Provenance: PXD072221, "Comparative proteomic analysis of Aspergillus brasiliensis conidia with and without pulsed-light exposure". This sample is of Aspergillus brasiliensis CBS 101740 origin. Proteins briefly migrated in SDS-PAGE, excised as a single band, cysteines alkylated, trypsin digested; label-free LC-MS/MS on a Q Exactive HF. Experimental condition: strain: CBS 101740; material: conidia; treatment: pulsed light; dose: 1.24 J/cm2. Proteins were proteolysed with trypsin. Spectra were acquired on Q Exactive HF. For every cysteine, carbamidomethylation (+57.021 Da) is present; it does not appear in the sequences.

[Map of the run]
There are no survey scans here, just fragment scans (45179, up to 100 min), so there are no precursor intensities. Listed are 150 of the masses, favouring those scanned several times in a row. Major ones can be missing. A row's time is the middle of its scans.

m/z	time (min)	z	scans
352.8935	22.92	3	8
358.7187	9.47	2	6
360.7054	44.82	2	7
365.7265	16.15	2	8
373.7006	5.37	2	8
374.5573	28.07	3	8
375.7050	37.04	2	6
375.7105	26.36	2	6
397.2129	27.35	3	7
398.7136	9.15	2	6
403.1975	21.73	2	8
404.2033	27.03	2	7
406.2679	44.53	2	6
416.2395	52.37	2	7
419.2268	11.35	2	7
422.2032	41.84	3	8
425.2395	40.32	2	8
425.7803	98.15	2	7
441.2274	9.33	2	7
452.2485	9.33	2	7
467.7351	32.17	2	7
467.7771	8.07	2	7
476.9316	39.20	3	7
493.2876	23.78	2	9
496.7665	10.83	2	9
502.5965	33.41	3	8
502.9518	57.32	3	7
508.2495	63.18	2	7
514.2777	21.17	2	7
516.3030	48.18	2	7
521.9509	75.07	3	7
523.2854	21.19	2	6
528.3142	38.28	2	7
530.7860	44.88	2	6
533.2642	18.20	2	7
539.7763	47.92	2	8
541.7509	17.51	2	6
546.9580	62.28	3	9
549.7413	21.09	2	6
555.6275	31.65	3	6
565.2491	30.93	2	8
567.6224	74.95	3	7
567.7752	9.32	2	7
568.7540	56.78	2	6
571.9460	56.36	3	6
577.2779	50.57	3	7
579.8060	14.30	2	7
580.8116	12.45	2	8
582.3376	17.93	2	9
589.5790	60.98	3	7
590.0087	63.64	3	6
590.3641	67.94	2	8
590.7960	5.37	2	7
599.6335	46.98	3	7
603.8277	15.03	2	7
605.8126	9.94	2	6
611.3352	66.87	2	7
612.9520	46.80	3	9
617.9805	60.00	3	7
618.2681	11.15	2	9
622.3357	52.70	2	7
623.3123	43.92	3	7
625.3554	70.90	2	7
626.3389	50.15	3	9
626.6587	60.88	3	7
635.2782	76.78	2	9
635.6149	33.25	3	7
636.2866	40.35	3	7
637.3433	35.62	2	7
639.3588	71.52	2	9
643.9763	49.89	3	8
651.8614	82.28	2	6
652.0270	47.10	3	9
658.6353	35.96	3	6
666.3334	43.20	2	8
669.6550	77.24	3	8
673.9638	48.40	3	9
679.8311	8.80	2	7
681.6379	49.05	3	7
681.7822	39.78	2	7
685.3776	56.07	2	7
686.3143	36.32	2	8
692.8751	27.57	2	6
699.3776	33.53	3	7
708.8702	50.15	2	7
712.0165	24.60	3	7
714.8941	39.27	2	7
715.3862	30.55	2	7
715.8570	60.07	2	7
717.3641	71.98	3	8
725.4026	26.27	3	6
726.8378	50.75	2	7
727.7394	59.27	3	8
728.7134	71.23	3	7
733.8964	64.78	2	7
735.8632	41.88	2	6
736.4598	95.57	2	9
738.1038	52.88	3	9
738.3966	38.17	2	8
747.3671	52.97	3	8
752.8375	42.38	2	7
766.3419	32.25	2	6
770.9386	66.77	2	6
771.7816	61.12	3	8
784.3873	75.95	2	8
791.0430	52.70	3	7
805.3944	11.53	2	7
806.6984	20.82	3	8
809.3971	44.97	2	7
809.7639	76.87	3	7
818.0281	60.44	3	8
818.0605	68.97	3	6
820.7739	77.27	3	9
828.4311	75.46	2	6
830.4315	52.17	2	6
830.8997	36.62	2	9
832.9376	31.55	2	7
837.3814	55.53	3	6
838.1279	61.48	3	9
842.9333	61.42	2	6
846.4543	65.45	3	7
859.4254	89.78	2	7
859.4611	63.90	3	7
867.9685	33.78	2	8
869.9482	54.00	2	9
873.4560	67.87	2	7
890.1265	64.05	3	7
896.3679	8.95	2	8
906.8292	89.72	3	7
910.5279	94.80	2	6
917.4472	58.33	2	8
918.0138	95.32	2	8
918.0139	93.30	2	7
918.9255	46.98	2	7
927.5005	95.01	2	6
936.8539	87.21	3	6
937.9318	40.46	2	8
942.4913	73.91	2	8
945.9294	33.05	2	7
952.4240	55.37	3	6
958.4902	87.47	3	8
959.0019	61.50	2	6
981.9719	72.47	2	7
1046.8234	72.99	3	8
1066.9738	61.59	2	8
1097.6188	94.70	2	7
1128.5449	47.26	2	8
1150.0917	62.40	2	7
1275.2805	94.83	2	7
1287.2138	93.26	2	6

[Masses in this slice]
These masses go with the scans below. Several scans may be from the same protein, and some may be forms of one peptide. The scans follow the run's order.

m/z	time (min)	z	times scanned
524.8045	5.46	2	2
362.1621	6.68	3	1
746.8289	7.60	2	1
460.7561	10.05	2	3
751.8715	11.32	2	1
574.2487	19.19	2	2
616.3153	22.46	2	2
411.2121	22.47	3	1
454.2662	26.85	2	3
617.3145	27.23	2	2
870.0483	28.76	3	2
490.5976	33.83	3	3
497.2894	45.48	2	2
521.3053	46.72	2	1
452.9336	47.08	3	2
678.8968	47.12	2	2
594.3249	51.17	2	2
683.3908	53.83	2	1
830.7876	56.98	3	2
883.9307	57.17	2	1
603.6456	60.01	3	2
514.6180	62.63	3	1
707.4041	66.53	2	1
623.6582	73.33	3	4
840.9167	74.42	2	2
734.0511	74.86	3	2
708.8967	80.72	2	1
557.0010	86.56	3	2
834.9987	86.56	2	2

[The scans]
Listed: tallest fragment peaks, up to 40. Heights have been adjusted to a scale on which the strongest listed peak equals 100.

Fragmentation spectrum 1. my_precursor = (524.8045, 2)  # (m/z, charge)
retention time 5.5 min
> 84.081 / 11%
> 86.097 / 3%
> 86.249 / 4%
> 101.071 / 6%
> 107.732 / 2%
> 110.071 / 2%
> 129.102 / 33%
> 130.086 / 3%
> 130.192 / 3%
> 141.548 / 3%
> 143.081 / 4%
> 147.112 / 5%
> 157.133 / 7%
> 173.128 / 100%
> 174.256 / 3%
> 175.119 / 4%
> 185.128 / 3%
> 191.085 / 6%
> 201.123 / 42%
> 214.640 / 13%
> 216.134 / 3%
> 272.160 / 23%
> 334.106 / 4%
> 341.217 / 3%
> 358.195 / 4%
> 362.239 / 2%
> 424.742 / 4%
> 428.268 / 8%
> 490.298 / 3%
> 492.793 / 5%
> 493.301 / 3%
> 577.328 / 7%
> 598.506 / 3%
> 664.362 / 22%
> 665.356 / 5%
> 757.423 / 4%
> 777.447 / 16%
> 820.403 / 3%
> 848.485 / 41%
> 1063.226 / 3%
Candidates, best first:
1. TVALSSGASKK (firm)
Explained peaks:
147.11	y1
362.24	y3
490.30	y5
577.33	y6
664.36	y7
777.45	y8
848.49	y9
424.74	y9^2
201.12	b2
272.16	b3
129.10	y1-H2O
130.09	y1-NH3
173.13	a2
157.13	internal AL-CO
185.13	internal AL
216.13	internal SK
84.08	immonium K-NH3
86.10	immonium L/I

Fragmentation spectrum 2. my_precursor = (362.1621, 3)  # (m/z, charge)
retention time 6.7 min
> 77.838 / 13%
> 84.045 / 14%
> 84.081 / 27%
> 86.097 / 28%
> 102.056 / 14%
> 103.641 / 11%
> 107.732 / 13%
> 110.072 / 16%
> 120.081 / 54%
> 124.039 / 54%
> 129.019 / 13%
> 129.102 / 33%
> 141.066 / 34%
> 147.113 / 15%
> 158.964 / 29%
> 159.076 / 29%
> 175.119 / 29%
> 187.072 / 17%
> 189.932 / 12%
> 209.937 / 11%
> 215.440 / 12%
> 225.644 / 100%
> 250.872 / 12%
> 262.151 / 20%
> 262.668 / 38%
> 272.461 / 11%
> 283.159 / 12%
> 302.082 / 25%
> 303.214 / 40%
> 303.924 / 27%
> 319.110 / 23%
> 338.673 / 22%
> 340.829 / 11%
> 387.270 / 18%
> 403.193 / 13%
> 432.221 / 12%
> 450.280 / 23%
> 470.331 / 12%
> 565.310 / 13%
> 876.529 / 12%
Candidates, best first:
1. GM[+15.9949]GEEDFKR (good)
Explained peaks:
175.12	y1
303.21	y2
450.28	y3
225.64	y3^2
565.31	y4
283.16	y4^2
338.67	y5-H2O^2
403.19	y6-H2O^2
141.07	b2-CH4SO
340.83	prec-CH4SO^3
84.05	immonium E-H2O
84.08	immonium K-NH3
102.06	immonium E
120.08	immonium F

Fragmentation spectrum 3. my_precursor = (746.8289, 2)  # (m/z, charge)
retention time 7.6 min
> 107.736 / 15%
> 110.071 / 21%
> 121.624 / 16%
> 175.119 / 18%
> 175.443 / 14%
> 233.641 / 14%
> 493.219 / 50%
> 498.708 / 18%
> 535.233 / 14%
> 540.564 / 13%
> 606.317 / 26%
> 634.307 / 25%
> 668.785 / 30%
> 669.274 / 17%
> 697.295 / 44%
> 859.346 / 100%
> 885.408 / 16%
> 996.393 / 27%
Candidates, best first:
1. VGGPWHGGHDGTCR (firm)
Explained peaks:
175.12	y1
493.22	y4
859.35	y8
996.39	y9
498.71	y9^2
668.79	y12^2
697.30	y13^2
634.31	b6
885.41	b9
606.32	a6
110.07	immonium H

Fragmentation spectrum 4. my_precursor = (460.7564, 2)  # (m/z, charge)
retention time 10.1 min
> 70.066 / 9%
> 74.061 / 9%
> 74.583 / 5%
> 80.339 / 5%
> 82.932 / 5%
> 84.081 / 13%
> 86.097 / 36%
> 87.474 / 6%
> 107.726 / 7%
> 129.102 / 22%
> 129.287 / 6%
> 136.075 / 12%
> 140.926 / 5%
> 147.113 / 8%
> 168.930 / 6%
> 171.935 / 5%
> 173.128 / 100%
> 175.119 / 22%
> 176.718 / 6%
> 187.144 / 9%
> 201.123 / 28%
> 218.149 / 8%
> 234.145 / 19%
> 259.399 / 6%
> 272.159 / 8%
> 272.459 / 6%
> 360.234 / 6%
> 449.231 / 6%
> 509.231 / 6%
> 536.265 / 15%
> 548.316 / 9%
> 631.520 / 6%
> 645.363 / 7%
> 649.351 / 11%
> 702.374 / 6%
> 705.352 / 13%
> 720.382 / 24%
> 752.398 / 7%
Compared with scan 1, the neutral mass is about 128.10 Da lighter. Shared peaks include that scan's b2, b3 and y1. Moved by the same mass: that scan's y3 to 234.15 (y2 here), y6 to 449.23 (y5 here), y7 to 536.27 (y6 here), y8 to 649.35 (y7 here), y9 to 720.38 (y8 here).
Candidates, best first:
1. TVALSSGASK (firm)
Explained peaks:
147.11	y1
234.15	y2
449.23	y5
536.27	y6
649.35	y7
720.38	y8
201.12	b2
272.16	b3
129.10	y1-H2O
702.37	y8-H2O
74.06	a1
173.13	a2
84.08	immonium K-NH3
86.10	immonium L/I

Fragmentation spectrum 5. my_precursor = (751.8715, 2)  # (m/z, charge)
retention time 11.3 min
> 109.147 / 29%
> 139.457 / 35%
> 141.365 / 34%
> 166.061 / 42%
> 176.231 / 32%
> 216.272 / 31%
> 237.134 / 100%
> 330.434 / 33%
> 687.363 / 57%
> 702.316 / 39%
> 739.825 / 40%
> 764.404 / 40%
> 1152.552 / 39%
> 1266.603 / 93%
Candidates, best first:
1. VHNTTADAQYQVR (good)
Explained peaks:
764.40	y6
1152.55	y10
1266.60	y11
237.13	b2

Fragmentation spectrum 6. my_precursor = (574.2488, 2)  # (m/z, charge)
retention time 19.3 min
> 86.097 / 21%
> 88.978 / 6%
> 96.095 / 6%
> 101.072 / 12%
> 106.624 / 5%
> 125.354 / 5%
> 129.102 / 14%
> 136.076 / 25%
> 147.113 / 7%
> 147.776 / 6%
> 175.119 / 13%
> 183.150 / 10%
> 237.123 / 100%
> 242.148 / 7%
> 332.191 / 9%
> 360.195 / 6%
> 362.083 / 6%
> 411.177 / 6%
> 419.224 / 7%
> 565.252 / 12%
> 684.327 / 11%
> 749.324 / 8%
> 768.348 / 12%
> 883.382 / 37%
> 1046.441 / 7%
Candidates, best first:
1. TYDDSFSGQK (firm)
Explained peaks:
147.11	y1
332.19	y3
419.22	y4
768.35	y7
883.38	y8
1046.44	y9
129.10	y1-H2O
237.12	a2
565.25	prec-H2O^2
101.07	immonium Q
136.08	immonium Y

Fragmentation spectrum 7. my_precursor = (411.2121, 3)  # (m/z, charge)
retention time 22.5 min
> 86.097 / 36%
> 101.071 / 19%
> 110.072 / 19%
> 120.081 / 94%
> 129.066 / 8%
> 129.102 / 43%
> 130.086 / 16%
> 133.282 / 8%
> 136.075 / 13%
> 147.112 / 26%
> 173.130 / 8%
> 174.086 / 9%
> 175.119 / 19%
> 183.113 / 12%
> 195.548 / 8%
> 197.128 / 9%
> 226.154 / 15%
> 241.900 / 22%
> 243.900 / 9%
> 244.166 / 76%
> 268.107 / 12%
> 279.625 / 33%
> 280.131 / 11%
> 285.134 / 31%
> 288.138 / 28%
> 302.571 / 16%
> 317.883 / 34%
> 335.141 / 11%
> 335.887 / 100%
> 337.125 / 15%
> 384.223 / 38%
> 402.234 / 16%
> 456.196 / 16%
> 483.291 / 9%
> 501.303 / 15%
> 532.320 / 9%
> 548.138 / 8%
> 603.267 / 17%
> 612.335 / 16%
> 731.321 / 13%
Candidates, best first:
1. FHNGFQVGTPK (firm)
Explained peaks:
147.11	y1
244.17	y2
402.23	y4
501.30	y5
285.13	b2
456.20	b4
603.27	b5
731.32	b6
129.10	y1-H2O
130.09	y1-NH3
226.15	y2-H2O
384.22	y4-H2O
483.29	y5-H2O
612.34	y6-NH3
101.07	immonium Q
110.07	immonium H
120.08	immonium F

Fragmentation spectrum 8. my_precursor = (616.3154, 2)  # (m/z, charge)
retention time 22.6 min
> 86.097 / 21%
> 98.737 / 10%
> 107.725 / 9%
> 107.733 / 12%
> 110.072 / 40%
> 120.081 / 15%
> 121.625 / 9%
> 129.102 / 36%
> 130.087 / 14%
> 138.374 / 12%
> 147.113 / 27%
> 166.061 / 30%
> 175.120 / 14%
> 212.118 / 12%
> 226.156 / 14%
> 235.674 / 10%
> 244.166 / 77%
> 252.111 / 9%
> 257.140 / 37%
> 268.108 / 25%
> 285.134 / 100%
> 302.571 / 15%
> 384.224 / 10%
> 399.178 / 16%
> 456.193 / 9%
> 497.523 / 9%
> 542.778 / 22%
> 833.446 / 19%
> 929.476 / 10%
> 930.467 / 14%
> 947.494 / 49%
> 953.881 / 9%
Same neutral mass as scan 7, in a different charge state and at about the same time. The peaks in common include that scan's b2, b4, y1 and y2.
Candidates, best first:
1. FHNGFQVGTPK (firm)
Explained peaks:
147.11	y1
244.17	y2
833.45	y8
947.49	y9
542.78	y10^2
285.13	b2
399.18	b3
456.19	b4
129.10	y1-H2O
130.09	y1-NH3
226.16	y2-H2O
384.22	y4-H2O
929.48	y9-H2O
930.47	y9-NH3
257.14	a2
252.11	internal HN
110.07	immonium H
120.08	immonium F

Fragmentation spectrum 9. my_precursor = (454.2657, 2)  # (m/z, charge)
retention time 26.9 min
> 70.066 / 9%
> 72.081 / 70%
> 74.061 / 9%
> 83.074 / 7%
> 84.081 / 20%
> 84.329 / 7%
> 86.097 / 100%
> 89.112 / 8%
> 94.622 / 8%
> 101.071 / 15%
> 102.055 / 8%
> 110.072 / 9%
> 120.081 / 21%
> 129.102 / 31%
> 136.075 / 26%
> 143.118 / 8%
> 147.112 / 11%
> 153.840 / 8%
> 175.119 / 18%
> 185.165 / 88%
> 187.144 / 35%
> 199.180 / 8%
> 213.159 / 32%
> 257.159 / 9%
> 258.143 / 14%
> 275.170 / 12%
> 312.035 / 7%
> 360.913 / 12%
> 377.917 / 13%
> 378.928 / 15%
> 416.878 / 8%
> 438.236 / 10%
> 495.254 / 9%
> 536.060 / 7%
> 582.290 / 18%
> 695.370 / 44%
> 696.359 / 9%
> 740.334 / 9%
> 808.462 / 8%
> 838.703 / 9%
Candidates, best first:
1. VLLSGYQK (firm)
Explained peaks:
147.11	y1
275.17	y2
438.24	y3
495.25	y4
582.29	y5
695.37	y6
808.46	y7
213.16	b2
129.10	y1-H2O
257.16	y2-H2O
258.14	y2-NH3
185.17	a2
72.08	immonium V
84.08	immonium K-NH3
86.10	immonium L/I
101.07	immonium Q
136.08	immonium Y

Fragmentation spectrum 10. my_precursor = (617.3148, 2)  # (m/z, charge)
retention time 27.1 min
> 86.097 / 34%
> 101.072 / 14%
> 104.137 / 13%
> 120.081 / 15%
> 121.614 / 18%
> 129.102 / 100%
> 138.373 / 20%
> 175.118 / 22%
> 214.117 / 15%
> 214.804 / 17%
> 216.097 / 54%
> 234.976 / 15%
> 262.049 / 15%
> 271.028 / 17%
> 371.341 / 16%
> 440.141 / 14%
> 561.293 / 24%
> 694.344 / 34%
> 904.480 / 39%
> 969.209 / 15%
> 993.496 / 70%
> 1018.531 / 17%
Candidates, best first:
1. TNNPIFQNASK (good)
Explained peaks:
694.34	y6
904.48	y8
1018.53	y9
216.10	b2
129.10	y1-H2O
86.10	immonium L/I
101.07	immonium Q
120.08	immonium F

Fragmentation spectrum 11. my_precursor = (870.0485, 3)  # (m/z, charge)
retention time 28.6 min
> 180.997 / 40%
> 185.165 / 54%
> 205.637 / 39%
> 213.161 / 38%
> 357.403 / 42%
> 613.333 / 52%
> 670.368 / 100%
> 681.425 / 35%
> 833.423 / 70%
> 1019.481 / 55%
Candidates, best first:
1. VLACGVCHSDASM[+15.9949]ANGEYGPVQNR (tentative)
Explained peaks:
613.33	y5
670.37	y6
833.42	y7
1019.48	y9
213.16	b2
185.17	a2

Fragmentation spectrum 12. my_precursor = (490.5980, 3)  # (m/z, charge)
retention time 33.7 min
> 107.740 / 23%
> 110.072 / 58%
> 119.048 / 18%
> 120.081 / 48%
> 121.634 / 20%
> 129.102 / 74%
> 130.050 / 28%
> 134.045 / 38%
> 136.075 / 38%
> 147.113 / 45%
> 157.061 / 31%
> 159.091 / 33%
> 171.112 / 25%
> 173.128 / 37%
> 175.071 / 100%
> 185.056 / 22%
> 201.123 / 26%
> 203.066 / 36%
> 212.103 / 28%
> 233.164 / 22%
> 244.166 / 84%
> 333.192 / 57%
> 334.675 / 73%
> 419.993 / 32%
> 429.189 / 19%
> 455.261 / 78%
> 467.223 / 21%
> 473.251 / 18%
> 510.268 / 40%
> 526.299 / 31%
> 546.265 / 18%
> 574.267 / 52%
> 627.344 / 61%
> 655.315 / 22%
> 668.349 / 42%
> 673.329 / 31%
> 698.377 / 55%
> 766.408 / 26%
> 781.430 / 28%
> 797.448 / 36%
Candidates, best first:
1. AM[+15.9949]GGAGLVVATAPNPK (firm)
Explained peaks:
147.11	y1
244.17	y2
455.26	y4
526.30	y5
627.34	y6
698.38	y7
797.45	y8
574.27	b7
673.33	b8
129.10	y1-H2O
212.10	b3-CH4SO
510.27	b7-CH4SO
655.32	b8-H2O

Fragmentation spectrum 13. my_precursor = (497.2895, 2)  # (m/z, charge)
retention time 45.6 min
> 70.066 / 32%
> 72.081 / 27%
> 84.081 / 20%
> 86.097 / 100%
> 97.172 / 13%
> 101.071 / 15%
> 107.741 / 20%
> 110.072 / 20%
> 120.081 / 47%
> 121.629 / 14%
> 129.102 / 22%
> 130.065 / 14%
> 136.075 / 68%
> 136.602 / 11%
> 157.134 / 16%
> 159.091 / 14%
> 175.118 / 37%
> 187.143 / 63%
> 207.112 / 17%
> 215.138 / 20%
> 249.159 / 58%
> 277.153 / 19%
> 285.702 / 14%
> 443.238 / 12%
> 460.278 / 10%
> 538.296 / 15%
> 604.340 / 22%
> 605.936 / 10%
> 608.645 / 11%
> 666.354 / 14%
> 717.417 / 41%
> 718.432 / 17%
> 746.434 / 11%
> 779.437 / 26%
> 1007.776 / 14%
Candidates, best first:
1. TLLQYSIR (good)
Explained peaks:
175.12	y1
538.30	y4
666.35	y5
779.44	y6
215.14	b2
187.14	a2
86.10	immonium L/I
101.07	immonium Q
136.08	immonium Y

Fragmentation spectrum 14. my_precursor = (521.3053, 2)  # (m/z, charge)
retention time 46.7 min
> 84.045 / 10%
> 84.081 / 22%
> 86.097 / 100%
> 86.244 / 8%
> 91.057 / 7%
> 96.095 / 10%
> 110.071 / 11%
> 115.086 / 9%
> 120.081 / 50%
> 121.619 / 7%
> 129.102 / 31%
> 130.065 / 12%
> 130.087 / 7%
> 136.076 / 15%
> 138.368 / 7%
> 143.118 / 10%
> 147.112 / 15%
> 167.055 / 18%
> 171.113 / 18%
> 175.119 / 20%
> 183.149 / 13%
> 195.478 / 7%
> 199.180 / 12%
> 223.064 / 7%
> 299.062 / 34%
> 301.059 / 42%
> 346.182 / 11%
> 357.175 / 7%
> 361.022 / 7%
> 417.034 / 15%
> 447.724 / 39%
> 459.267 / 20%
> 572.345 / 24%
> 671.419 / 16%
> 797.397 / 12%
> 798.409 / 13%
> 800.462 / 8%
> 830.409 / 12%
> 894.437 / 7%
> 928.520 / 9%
Candidates, best first:
1. LGAEVILGGGR (firm)
Explained peaks:
175.12	y1
346.18	y4
459.27	y5
572.35	y6
671.42	y7
800.46	y8
928.52	y10
171.11	b2
143.12	a2
357.18	internal GAEV
84.05	immonium E-H2O
86.10	immonium L/I

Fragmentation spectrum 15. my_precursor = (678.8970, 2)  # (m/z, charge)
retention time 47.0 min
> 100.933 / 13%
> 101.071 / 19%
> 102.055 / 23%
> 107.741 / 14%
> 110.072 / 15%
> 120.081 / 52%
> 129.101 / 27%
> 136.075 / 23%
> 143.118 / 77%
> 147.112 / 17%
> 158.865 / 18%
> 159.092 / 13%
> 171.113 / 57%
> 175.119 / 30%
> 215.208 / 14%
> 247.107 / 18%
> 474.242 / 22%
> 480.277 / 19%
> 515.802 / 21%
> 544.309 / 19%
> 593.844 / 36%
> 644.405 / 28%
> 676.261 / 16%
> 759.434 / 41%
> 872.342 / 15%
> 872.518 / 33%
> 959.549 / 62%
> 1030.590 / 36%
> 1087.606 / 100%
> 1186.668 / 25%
Candidates, best first:
1. GIVGASLDVIKER (firm)
Explained peaks:
175.12	y1
644.41	y5
759.43	y6
872.52	y7
959.55	y8
480.28	y8^2
1030.59	y9
515.80	y9^2
1087.61	y10
544.31	y10^2
1186.67	y11
593.84	y11^2
171.11	b2
143.12	a2
102.06	immonium E

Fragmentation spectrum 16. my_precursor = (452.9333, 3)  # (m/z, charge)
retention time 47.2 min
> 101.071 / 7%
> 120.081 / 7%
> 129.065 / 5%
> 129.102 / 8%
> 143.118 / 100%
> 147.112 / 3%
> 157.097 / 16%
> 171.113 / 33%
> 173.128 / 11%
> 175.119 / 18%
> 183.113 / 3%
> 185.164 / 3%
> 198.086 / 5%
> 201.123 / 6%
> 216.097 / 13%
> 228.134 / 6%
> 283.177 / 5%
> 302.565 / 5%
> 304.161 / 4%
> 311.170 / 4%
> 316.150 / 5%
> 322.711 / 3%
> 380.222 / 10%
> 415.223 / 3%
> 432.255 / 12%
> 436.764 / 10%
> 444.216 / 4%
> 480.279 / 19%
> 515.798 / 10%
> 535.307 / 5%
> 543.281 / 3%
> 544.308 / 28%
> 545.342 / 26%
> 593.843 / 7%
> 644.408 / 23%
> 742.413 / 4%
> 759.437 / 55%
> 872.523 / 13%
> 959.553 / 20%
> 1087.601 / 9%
The same neutral mass as scan 15, in a different charge state and at about the same time. Shared peaks include scan 15's y6, y7, y8, y8^2, y9^2, y10, y10^2 and y11^2.
Candidates, best first:
1. GIVGASLDVIKER (firm)
Explained peaks:
175.12	y1
304.16	y2
432.26	y3
545.34	y4
644.41	y5
322.71	y5^2
759.44	y6
380.22	y6^2
872.52	y7
436.76	y7^2
959.55	y8
480.28	y8^2
515.80	y9^2
1087.60	y10
544.31	y10^2
593.84	y11^2
171.11	b2
742.41	y6-NH3
535.31	y10-H2O^2
143.12	a2
101.07	internal GA-CO
129.07	internal GA
129.10	internal VG-CO
157.10	internal VG
173.13	internal SL-CO
183.11	internal SL-H2O
198.09	internal GAS-H2O
201.12	internal SL
216.10	internal GAS
228.13	internal VGA
316.15	internal SLD

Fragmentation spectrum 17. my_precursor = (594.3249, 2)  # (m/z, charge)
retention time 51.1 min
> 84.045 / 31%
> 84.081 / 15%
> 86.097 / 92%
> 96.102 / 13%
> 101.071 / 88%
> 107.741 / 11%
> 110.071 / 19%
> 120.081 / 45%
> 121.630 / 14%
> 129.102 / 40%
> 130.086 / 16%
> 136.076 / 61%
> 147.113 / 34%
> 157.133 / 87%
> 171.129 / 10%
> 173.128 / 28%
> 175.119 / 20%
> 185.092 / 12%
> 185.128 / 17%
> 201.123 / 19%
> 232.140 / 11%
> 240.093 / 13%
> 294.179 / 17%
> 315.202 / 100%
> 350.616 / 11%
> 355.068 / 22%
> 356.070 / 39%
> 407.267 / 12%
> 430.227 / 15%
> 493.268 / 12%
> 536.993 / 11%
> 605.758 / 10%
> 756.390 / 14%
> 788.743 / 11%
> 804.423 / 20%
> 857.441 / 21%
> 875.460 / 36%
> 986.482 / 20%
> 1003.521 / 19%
Candidates, best first:
1. ALQAFNLDPAK (firm)
Explained peaks:
147.11	y1
315.20	y3
430.23	y4
804.42	y7
875.46	y8
1003.52	y9
185.13	b2
129.10	y1-H2O
130.09	y1-NH3
201.12	y2-NH3
157.13	a2
84.05	immonium Q-NH3
84.08	immonium K-NH3
86.10	immonium L/I
101.07	immonium Q
120.08	immonium F

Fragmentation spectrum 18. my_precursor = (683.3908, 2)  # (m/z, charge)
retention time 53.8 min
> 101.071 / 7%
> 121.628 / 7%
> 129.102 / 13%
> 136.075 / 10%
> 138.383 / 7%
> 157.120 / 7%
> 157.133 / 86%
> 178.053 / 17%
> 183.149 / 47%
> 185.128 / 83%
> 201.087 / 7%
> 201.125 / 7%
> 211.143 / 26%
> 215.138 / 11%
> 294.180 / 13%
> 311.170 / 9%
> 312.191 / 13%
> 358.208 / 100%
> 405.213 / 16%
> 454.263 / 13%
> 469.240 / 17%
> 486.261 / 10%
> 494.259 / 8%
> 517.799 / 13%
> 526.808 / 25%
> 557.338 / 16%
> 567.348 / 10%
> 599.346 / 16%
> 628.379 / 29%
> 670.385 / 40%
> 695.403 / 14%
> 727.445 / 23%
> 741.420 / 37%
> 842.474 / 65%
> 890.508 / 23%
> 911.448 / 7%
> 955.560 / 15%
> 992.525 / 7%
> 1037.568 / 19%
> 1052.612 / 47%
Candidates, best first:
1. AIEPLTAALQPGGK (firm)
Explained peaks:
358.21	y4
486.26	y5
599.35	y6
670.39	y7
741.42	y8
842.47	y9
955.56	y10
1052.61	y11
526.81	y11^2
185.13	b2
129.10	y1-H2O
469.24	y5-NH3
517.80	y11-H2O^2
157.13	a2
183.15	internal PL-CO
211.14	internal PL
215.14	internal LT
294.18	internal PLT-H2O
312.19	internal PLT
454.26	internal PLTAA
567.35	internal PLTAAL
101.07	immonium Q
Probable second peptide in the scan: VTQFYVAPTALR (2+, m/z 683.38): b2 201.13, y5 557.34, y6 628.38, y7 727.45, y8 890.51

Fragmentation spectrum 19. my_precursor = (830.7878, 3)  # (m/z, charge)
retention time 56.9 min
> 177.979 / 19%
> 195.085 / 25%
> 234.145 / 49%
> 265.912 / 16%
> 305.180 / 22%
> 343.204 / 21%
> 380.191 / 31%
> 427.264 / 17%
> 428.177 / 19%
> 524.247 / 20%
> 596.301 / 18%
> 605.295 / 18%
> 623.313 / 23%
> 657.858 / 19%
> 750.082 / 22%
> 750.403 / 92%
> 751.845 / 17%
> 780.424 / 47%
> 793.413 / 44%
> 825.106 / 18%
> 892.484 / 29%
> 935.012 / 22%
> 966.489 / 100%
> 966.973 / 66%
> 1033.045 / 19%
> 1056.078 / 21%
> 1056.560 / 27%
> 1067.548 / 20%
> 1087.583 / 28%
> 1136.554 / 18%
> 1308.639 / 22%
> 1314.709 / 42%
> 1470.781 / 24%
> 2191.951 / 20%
Candidates, best first:
1. IEHGSVVAVQGVGGLGHLAIQYASK (firm)
Explained peaks:
234.15	y2
305.18	y3
596.30	y5
780.42	y7
1087.58	y10
1314.71	y13
657.86	y13^2
1056.08	y22^2
380.19	b3
524.25	b5
623.31	b6
793.41	b8
892.48	b9
605.30	b6-H2O
825.11	prec-NH3^3
195.09	internal HG

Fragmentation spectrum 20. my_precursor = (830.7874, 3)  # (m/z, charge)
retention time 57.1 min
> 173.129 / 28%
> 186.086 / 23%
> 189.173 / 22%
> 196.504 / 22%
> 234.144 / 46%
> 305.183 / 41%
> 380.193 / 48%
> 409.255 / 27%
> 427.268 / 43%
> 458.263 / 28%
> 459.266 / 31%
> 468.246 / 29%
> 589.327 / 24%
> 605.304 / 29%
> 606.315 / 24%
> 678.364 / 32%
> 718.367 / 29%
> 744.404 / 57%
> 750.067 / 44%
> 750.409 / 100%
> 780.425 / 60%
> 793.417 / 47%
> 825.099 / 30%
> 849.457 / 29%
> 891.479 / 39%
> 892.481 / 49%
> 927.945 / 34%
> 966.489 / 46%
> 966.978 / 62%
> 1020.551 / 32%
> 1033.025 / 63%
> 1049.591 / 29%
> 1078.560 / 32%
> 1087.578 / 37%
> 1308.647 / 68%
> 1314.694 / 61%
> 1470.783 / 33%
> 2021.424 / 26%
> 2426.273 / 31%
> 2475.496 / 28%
The same precursor as scan 19 and at about the same time. The peaks in common include scan 19's b3, b8, b9, y2, y3, y7, y10 and y13.
Candidates, best first:
1. IEHGSVVAVQGVGGLGHLAIQYASK (good)
Explained peaks:
234.14	y2
305.18	y3
468.25	y4
780.43	y7
1087.58	y10
1314.69	y13
1470.78	y15
849.46	y17^2
380.19	b3
793.42	b8
892.48	b9
1020.55	b10
891.48	b19^2
605.30	b6-H2O
825.10	prec-NH3^3

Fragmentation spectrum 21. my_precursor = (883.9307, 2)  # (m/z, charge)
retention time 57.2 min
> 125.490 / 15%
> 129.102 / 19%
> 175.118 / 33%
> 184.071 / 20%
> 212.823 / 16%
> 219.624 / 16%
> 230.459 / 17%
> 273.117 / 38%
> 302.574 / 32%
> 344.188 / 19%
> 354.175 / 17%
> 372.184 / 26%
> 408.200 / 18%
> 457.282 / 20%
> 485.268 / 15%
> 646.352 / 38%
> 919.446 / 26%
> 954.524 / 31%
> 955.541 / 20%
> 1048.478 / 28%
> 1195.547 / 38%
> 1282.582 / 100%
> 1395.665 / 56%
Candidates, best first:
1. GSGAVLSFETGDVGVSER (good)
Explained peaks:
175.12	y1
646.35	y6
919.45	y9
1048.48	y10
1195.55	y11
1282.58	y12
1395.67	y13
273.12	b4
372.18	b5
485.27	b6
184.07	b3-H2O
354.18	b5-H2O
344.19	a5

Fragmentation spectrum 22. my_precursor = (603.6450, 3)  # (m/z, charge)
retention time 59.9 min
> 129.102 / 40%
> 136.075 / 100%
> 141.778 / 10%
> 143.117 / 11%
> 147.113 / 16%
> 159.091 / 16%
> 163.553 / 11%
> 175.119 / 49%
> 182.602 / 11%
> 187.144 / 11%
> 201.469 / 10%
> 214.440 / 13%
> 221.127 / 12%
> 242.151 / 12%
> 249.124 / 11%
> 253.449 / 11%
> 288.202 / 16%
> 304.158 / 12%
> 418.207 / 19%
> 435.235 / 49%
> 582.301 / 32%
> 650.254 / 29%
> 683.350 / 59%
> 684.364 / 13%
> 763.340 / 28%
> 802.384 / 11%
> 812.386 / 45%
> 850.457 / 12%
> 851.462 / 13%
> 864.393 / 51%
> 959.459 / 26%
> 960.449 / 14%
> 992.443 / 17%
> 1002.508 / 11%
Candidates, best first:
1. KISAVSTYFETFPYR (good)
Explained peaks:
175.12	y1
435.24	y3
582.30	y4
683.35	y5
812.39	y6
959.46	y7
850.46	b8
418.21	y3-NH3
221.13	internal TF-CO
249.12	internal TF
136.08	immonium Y

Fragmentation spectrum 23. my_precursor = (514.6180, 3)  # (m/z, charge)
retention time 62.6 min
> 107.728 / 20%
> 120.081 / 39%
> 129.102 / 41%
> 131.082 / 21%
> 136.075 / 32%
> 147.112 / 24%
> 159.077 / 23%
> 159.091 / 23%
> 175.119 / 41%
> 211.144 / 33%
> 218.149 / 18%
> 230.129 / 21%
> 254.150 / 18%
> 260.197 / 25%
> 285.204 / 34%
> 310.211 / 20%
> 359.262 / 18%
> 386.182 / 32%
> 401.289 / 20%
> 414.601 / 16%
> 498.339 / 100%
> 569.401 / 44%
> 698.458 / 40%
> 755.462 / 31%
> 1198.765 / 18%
Candidates, best first:
1. AWQVETAGEPLVLK as its M+1 isotope (firm)
Explained peaks:
147.11	y1
260.20	y2
359.26	y3
569.40	y5
285.20	y5^2
755.46	y7
386.18	b3
129.10	y1-H2O
230.13	a2
310.21	internal PLV
159.09	immonium W

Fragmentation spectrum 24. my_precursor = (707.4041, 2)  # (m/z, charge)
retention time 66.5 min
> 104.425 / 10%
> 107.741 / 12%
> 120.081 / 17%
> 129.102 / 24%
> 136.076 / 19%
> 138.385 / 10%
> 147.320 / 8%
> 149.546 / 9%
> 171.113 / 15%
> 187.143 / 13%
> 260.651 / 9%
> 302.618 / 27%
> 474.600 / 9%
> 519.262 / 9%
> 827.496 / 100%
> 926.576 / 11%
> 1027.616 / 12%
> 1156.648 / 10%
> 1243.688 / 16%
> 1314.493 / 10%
Candidates, best first:
1. VASETVPEILSLR (good)
Explained peaks:
827.50	y7
926.58	y8
1027.62	y9
1156.65	y10
1243.69	y11
171.11	b2

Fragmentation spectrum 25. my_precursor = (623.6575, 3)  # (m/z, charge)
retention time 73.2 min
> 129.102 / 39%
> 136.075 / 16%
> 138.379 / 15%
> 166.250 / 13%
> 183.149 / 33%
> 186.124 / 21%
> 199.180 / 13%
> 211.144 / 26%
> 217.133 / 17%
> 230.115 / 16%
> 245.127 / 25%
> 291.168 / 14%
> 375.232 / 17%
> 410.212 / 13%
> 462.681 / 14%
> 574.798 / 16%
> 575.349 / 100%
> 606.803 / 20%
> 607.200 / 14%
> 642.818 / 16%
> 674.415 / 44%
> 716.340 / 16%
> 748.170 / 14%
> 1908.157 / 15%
Candidates, best first:
1. FPLLDAPNALEHM[+15.9949]LSGK (tentative)
Explained peaks:
291.17	y3
606.80	y11^2
245.13	b2
129.10	y1-H2O
186.12	y2-H2O
217.13	a2

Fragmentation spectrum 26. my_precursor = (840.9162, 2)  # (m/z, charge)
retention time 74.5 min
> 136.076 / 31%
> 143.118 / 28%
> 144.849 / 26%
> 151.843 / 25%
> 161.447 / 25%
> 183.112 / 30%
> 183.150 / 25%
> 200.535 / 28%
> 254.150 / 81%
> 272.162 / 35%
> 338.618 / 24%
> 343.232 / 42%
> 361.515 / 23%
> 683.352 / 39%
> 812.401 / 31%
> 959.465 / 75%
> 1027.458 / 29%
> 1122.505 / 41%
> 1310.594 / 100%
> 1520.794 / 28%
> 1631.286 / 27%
Against scan 22, this peptide measures about 128.10 Da lighter. The peaks in common include that scan's y5, y6 and y7.
Candidates, best first:
1. ISAVSTYFETFPYR (good)
Explained peaks:
683.35	y5
812.40	y6
959.47	y7
1122.51	y8
1310.59	y10
272.16	b3
183.11	b2-H2O
254.15	b3-H2O
136.08	immonium Y

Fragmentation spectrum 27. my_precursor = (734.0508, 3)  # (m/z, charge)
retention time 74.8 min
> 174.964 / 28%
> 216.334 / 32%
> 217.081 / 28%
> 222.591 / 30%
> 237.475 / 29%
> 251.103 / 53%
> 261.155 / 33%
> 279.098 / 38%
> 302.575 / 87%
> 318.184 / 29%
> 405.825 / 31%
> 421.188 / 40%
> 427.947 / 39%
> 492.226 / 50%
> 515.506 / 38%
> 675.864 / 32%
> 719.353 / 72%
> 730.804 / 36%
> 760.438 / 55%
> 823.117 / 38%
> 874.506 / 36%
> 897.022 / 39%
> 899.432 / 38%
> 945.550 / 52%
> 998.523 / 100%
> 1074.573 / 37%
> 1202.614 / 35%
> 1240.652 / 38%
Candidates, best first:
1. SLDGARVEAVLEQINIACNK (good)
Explained peaks:
261.16	y2
421.19	y3
492.23	y4
719.35	y6
1202.61	y10
998.52	b10
1240.65	b12
675.86	b13-H2O^2

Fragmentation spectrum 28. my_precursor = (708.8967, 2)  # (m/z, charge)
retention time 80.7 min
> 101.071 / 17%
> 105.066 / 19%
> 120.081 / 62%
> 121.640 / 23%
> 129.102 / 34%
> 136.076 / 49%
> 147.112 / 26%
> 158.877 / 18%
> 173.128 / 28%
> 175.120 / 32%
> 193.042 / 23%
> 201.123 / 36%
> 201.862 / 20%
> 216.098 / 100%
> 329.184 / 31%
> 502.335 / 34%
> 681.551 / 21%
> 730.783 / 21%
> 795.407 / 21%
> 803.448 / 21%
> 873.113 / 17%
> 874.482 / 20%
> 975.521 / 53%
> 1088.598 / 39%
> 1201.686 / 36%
Candidates, best first:
1. SQLLTAWDTLIR (firm)
Explained peaks:
175.12	y1
502.34	y4
803.45	y6
874.48	y7
975.52	y8
1088.60	y9
1201.69	y10
216.10	b2
329.18	b3
101.07	immonium Q

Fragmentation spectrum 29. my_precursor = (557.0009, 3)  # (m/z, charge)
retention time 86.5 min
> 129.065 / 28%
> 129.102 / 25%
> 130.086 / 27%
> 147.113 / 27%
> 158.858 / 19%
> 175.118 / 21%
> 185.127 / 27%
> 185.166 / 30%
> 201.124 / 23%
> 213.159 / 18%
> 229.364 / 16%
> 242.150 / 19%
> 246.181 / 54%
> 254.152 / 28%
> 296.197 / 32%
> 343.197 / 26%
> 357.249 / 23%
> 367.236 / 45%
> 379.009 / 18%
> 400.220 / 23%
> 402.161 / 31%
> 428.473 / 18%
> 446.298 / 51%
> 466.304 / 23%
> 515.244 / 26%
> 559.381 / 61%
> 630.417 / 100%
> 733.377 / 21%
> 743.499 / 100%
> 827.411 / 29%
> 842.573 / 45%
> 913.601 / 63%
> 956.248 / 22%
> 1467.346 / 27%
Candidates, best first:
1. GAITGQDLAVLALSIVK (firm)
Explained peaks:
147.11	y1
246.18	y2
446.30	y4
559.38	y5
630.42	y6
743.50	y7
842.57	y8
913.60	y9
129.07	b2
242.15	b3
343.20	b4
400.22	b5
129.10	y1-H2O
130.09	y1-NH3
185.13	internal AI
185.17	internal VL-CO
201.12	internal LS
213.16	internal VL
402.16	internal TGQD

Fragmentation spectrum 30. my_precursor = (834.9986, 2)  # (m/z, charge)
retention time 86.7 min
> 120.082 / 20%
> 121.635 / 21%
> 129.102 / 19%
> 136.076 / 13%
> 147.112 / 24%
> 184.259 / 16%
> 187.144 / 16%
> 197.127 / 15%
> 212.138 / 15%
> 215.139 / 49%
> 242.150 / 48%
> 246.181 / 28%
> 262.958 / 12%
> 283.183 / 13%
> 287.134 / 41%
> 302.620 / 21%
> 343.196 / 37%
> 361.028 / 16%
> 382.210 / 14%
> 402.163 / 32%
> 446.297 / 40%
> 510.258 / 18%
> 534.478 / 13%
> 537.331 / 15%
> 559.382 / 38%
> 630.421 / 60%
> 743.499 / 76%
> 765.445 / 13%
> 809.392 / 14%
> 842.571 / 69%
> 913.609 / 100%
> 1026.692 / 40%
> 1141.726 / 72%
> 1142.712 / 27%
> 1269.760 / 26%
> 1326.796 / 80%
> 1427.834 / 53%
Same neutral mass as scan 29, in a different charge state and at about the same time. Recurring here: that scan's y1, y2, y4, y5, y6, y7, y8 and y9.
Candidates, best first:
1. GAITGQDLAVLALSIVK (firm)
Explained peaks:
147.11	y1
246.18	y2
446.30	y4
559.38	y5
630.42	y6
743.50	y7
842.57	y8
913.61	y9
1026.69	y10
1141.73	y11
1269.76	y12
1326.80	y13
1427.83	y14
242.15	b3
343.20	b4
129.10	y1-H2O
382.21	b5-H2O
187.14	internal IT-CO
197.13	internal IT-H2O
215.14	internal IT
287.13	internal TGQ
402.16	internal TGQD

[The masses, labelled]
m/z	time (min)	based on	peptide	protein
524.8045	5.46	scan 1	TVALSSGASKK	Enoyl reductase (ER) domain-containing protein (A0A1L9UD52)
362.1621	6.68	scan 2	GM[+15.9949]GEEDFKR	Serine hydroxymethyltransferase (A0A1L9UK25)
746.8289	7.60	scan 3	VGGPWHGGHDGTCR	Enoyl reductase (ER) domain-containing protein (A0A1L9UD52)
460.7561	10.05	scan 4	TVALSSGASK	Enoyl reductase (ER) domain-containing protein (A0A1L9UD52)
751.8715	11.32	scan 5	VHNTTADAQYQVR	Tricalbin (A0A1L9U4F8)
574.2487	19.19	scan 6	TYDDSFSGQK	Large ribosomal subunit protein eL24-related N-terminal domain-containing protein (A0A1L9UEA9)
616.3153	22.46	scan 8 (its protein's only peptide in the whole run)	FHNGFQVGTPK	Ribosomal protein L37 (A0A1L9V2V5) (rests on one peptide)
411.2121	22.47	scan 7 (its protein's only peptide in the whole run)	FHNGFQVGTPK	Ribosomal protein L37 (A0A1L9V2V5) (rests on one peptide)
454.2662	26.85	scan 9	VLLSGYQK	Tricalbin (A0A1L9U4F8)
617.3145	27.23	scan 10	TNNPIFQNASK	Tricalbin (A0A1L9U4F8)
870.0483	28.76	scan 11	VLACGVCHSDASM[+15.9949]ANGEYGPVQNR (uncertain)	Enoyl reductase (ER) domain-containing protein (A0A1L9UD52), if the peptide is right
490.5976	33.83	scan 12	AM[+15.9949]GGAGLVVATAPNPK	Enoyl reductase (ER) domain-containing protein (A0A1L9UD52)
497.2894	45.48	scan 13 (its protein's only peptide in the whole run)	TLLQYSIR	Chromo domain-containing protein (A0A1L9UCG3) (rests on one peptide)
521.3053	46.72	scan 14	LGAEVILGGGR	Aldehyde dehydrogenase domain-containing protein (A0A1L9U9A8)
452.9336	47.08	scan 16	GIVGASLDVIKER	Large ribosomal subunit protein eL24-related N-terminal domain-containing protein (A0A1L9UEA9)
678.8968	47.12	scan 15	GIVGASLDVIKER	Large ribosomal subunit protein eL24-related N-terminal domain-containing protein (A0A1L9UEA9)
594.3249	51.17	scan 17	ALQAFNLDPAK	Serine hydroxymethyltransferase (A0A1L9UK25)
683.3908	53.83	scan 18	AIEPLTAALQPGGK	Enoyl reductase (ER) domain-containing protein (A0A1L9UD52)
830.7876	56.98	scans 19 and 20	IEHGSVVAVQGVGGLGHLAIQYASK	Enoyl reductase (ER) domain-containing protein (A0A1L9UD52)
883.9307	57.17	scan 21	GSGAVLSFETGDVGVSER	Cystathionine beta-lyase (A0A1L9UZ70)
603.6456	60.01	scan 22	KISAVSTYFETFPYR	Serine hydroxymethyltransferase (A0A1L9UK25)
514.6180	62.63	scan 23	AWQVETAGEPLVLK as its M+1 isotope	Enoyl reductase (ER) domain-containing protein (A0A1L9UD52)
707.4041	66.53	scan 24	VASETVPEILSLR	Serine hydroxymethyltransferase (A0A1L9UK25)
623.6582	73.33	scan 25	FPLLDAPNALEHM[+15.9949]LSGK (uncertain)	Enoyl reductase (ER) domain-containing protein (A0A1L9UD52), if the peptide is right
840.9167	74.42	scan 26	ISAVSTYFETFPYR	Serine hydroxymethyltransferase (A0A1L9UK25)
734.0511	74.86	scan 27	SLDGARVEAVLEQINIACNK	Serine hydroxymethyltransferase (A0A1L9UK25)
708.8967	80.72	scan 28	SQLLTAWDTLIR	Aldehyde dehydrogenase domain-containing protein (A0A1L9U9A8)
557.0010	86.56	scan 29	GAITGQDLAVLALSIVK	40S ribosomal protein S6 (A0A1L9UH88)
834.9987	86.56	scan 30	GAITGQDLAVLALSIVK	40S ribosomal protein S6 (A0A1L9UH88)

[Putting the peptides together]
- Scans 1, 3, 4, 12, 18, 19, 20 and 23: 7 peptides of Enoyl reductase (ER) domain-containing protein (ASPBRDRAFT_131303, A0A1L9UD52). These scans cover residues 9-22, 87-100, 166-190, 195-205 and 230-259 of its 339 residues. Scans 11 and 25 may belong here too.
- Scans 2, 17, 22, 24, 26 and 27: 6 peptides of Serine hydroxymethyltransferase (ASPBRDRAFT_43425, A0A1L9UK25). These scans cover residues 92-102, 151-165, 359-378, 404-412 and 445-457 of its 471 residues.
- Scans 5, 9 and 10: 3 peptides of Tricalbin (ASPBRDRAFT_34995, A0A1L9U4F8). These scans cover residues 649-659, 770-777 and 1436-1448 of its 1539 residues.
- Scans 6, 15 and 16: 2 peptides of Large ribosomal subunit protein eL24-related N-terminal domain-containing protein (ASPBRDRAFT_56740, A0A1L9UEA9). These scans cover residues 383-392 and 461-473 of its 539 residues.
- Scans 14 and 28: 2 peptides of Aldehyde dehydrogenase domain-containing protein (ASPBRDRAFT_33549, A0A1L9U9A8). These scans cover residues 80-91 and 360-370 of its 498 residues.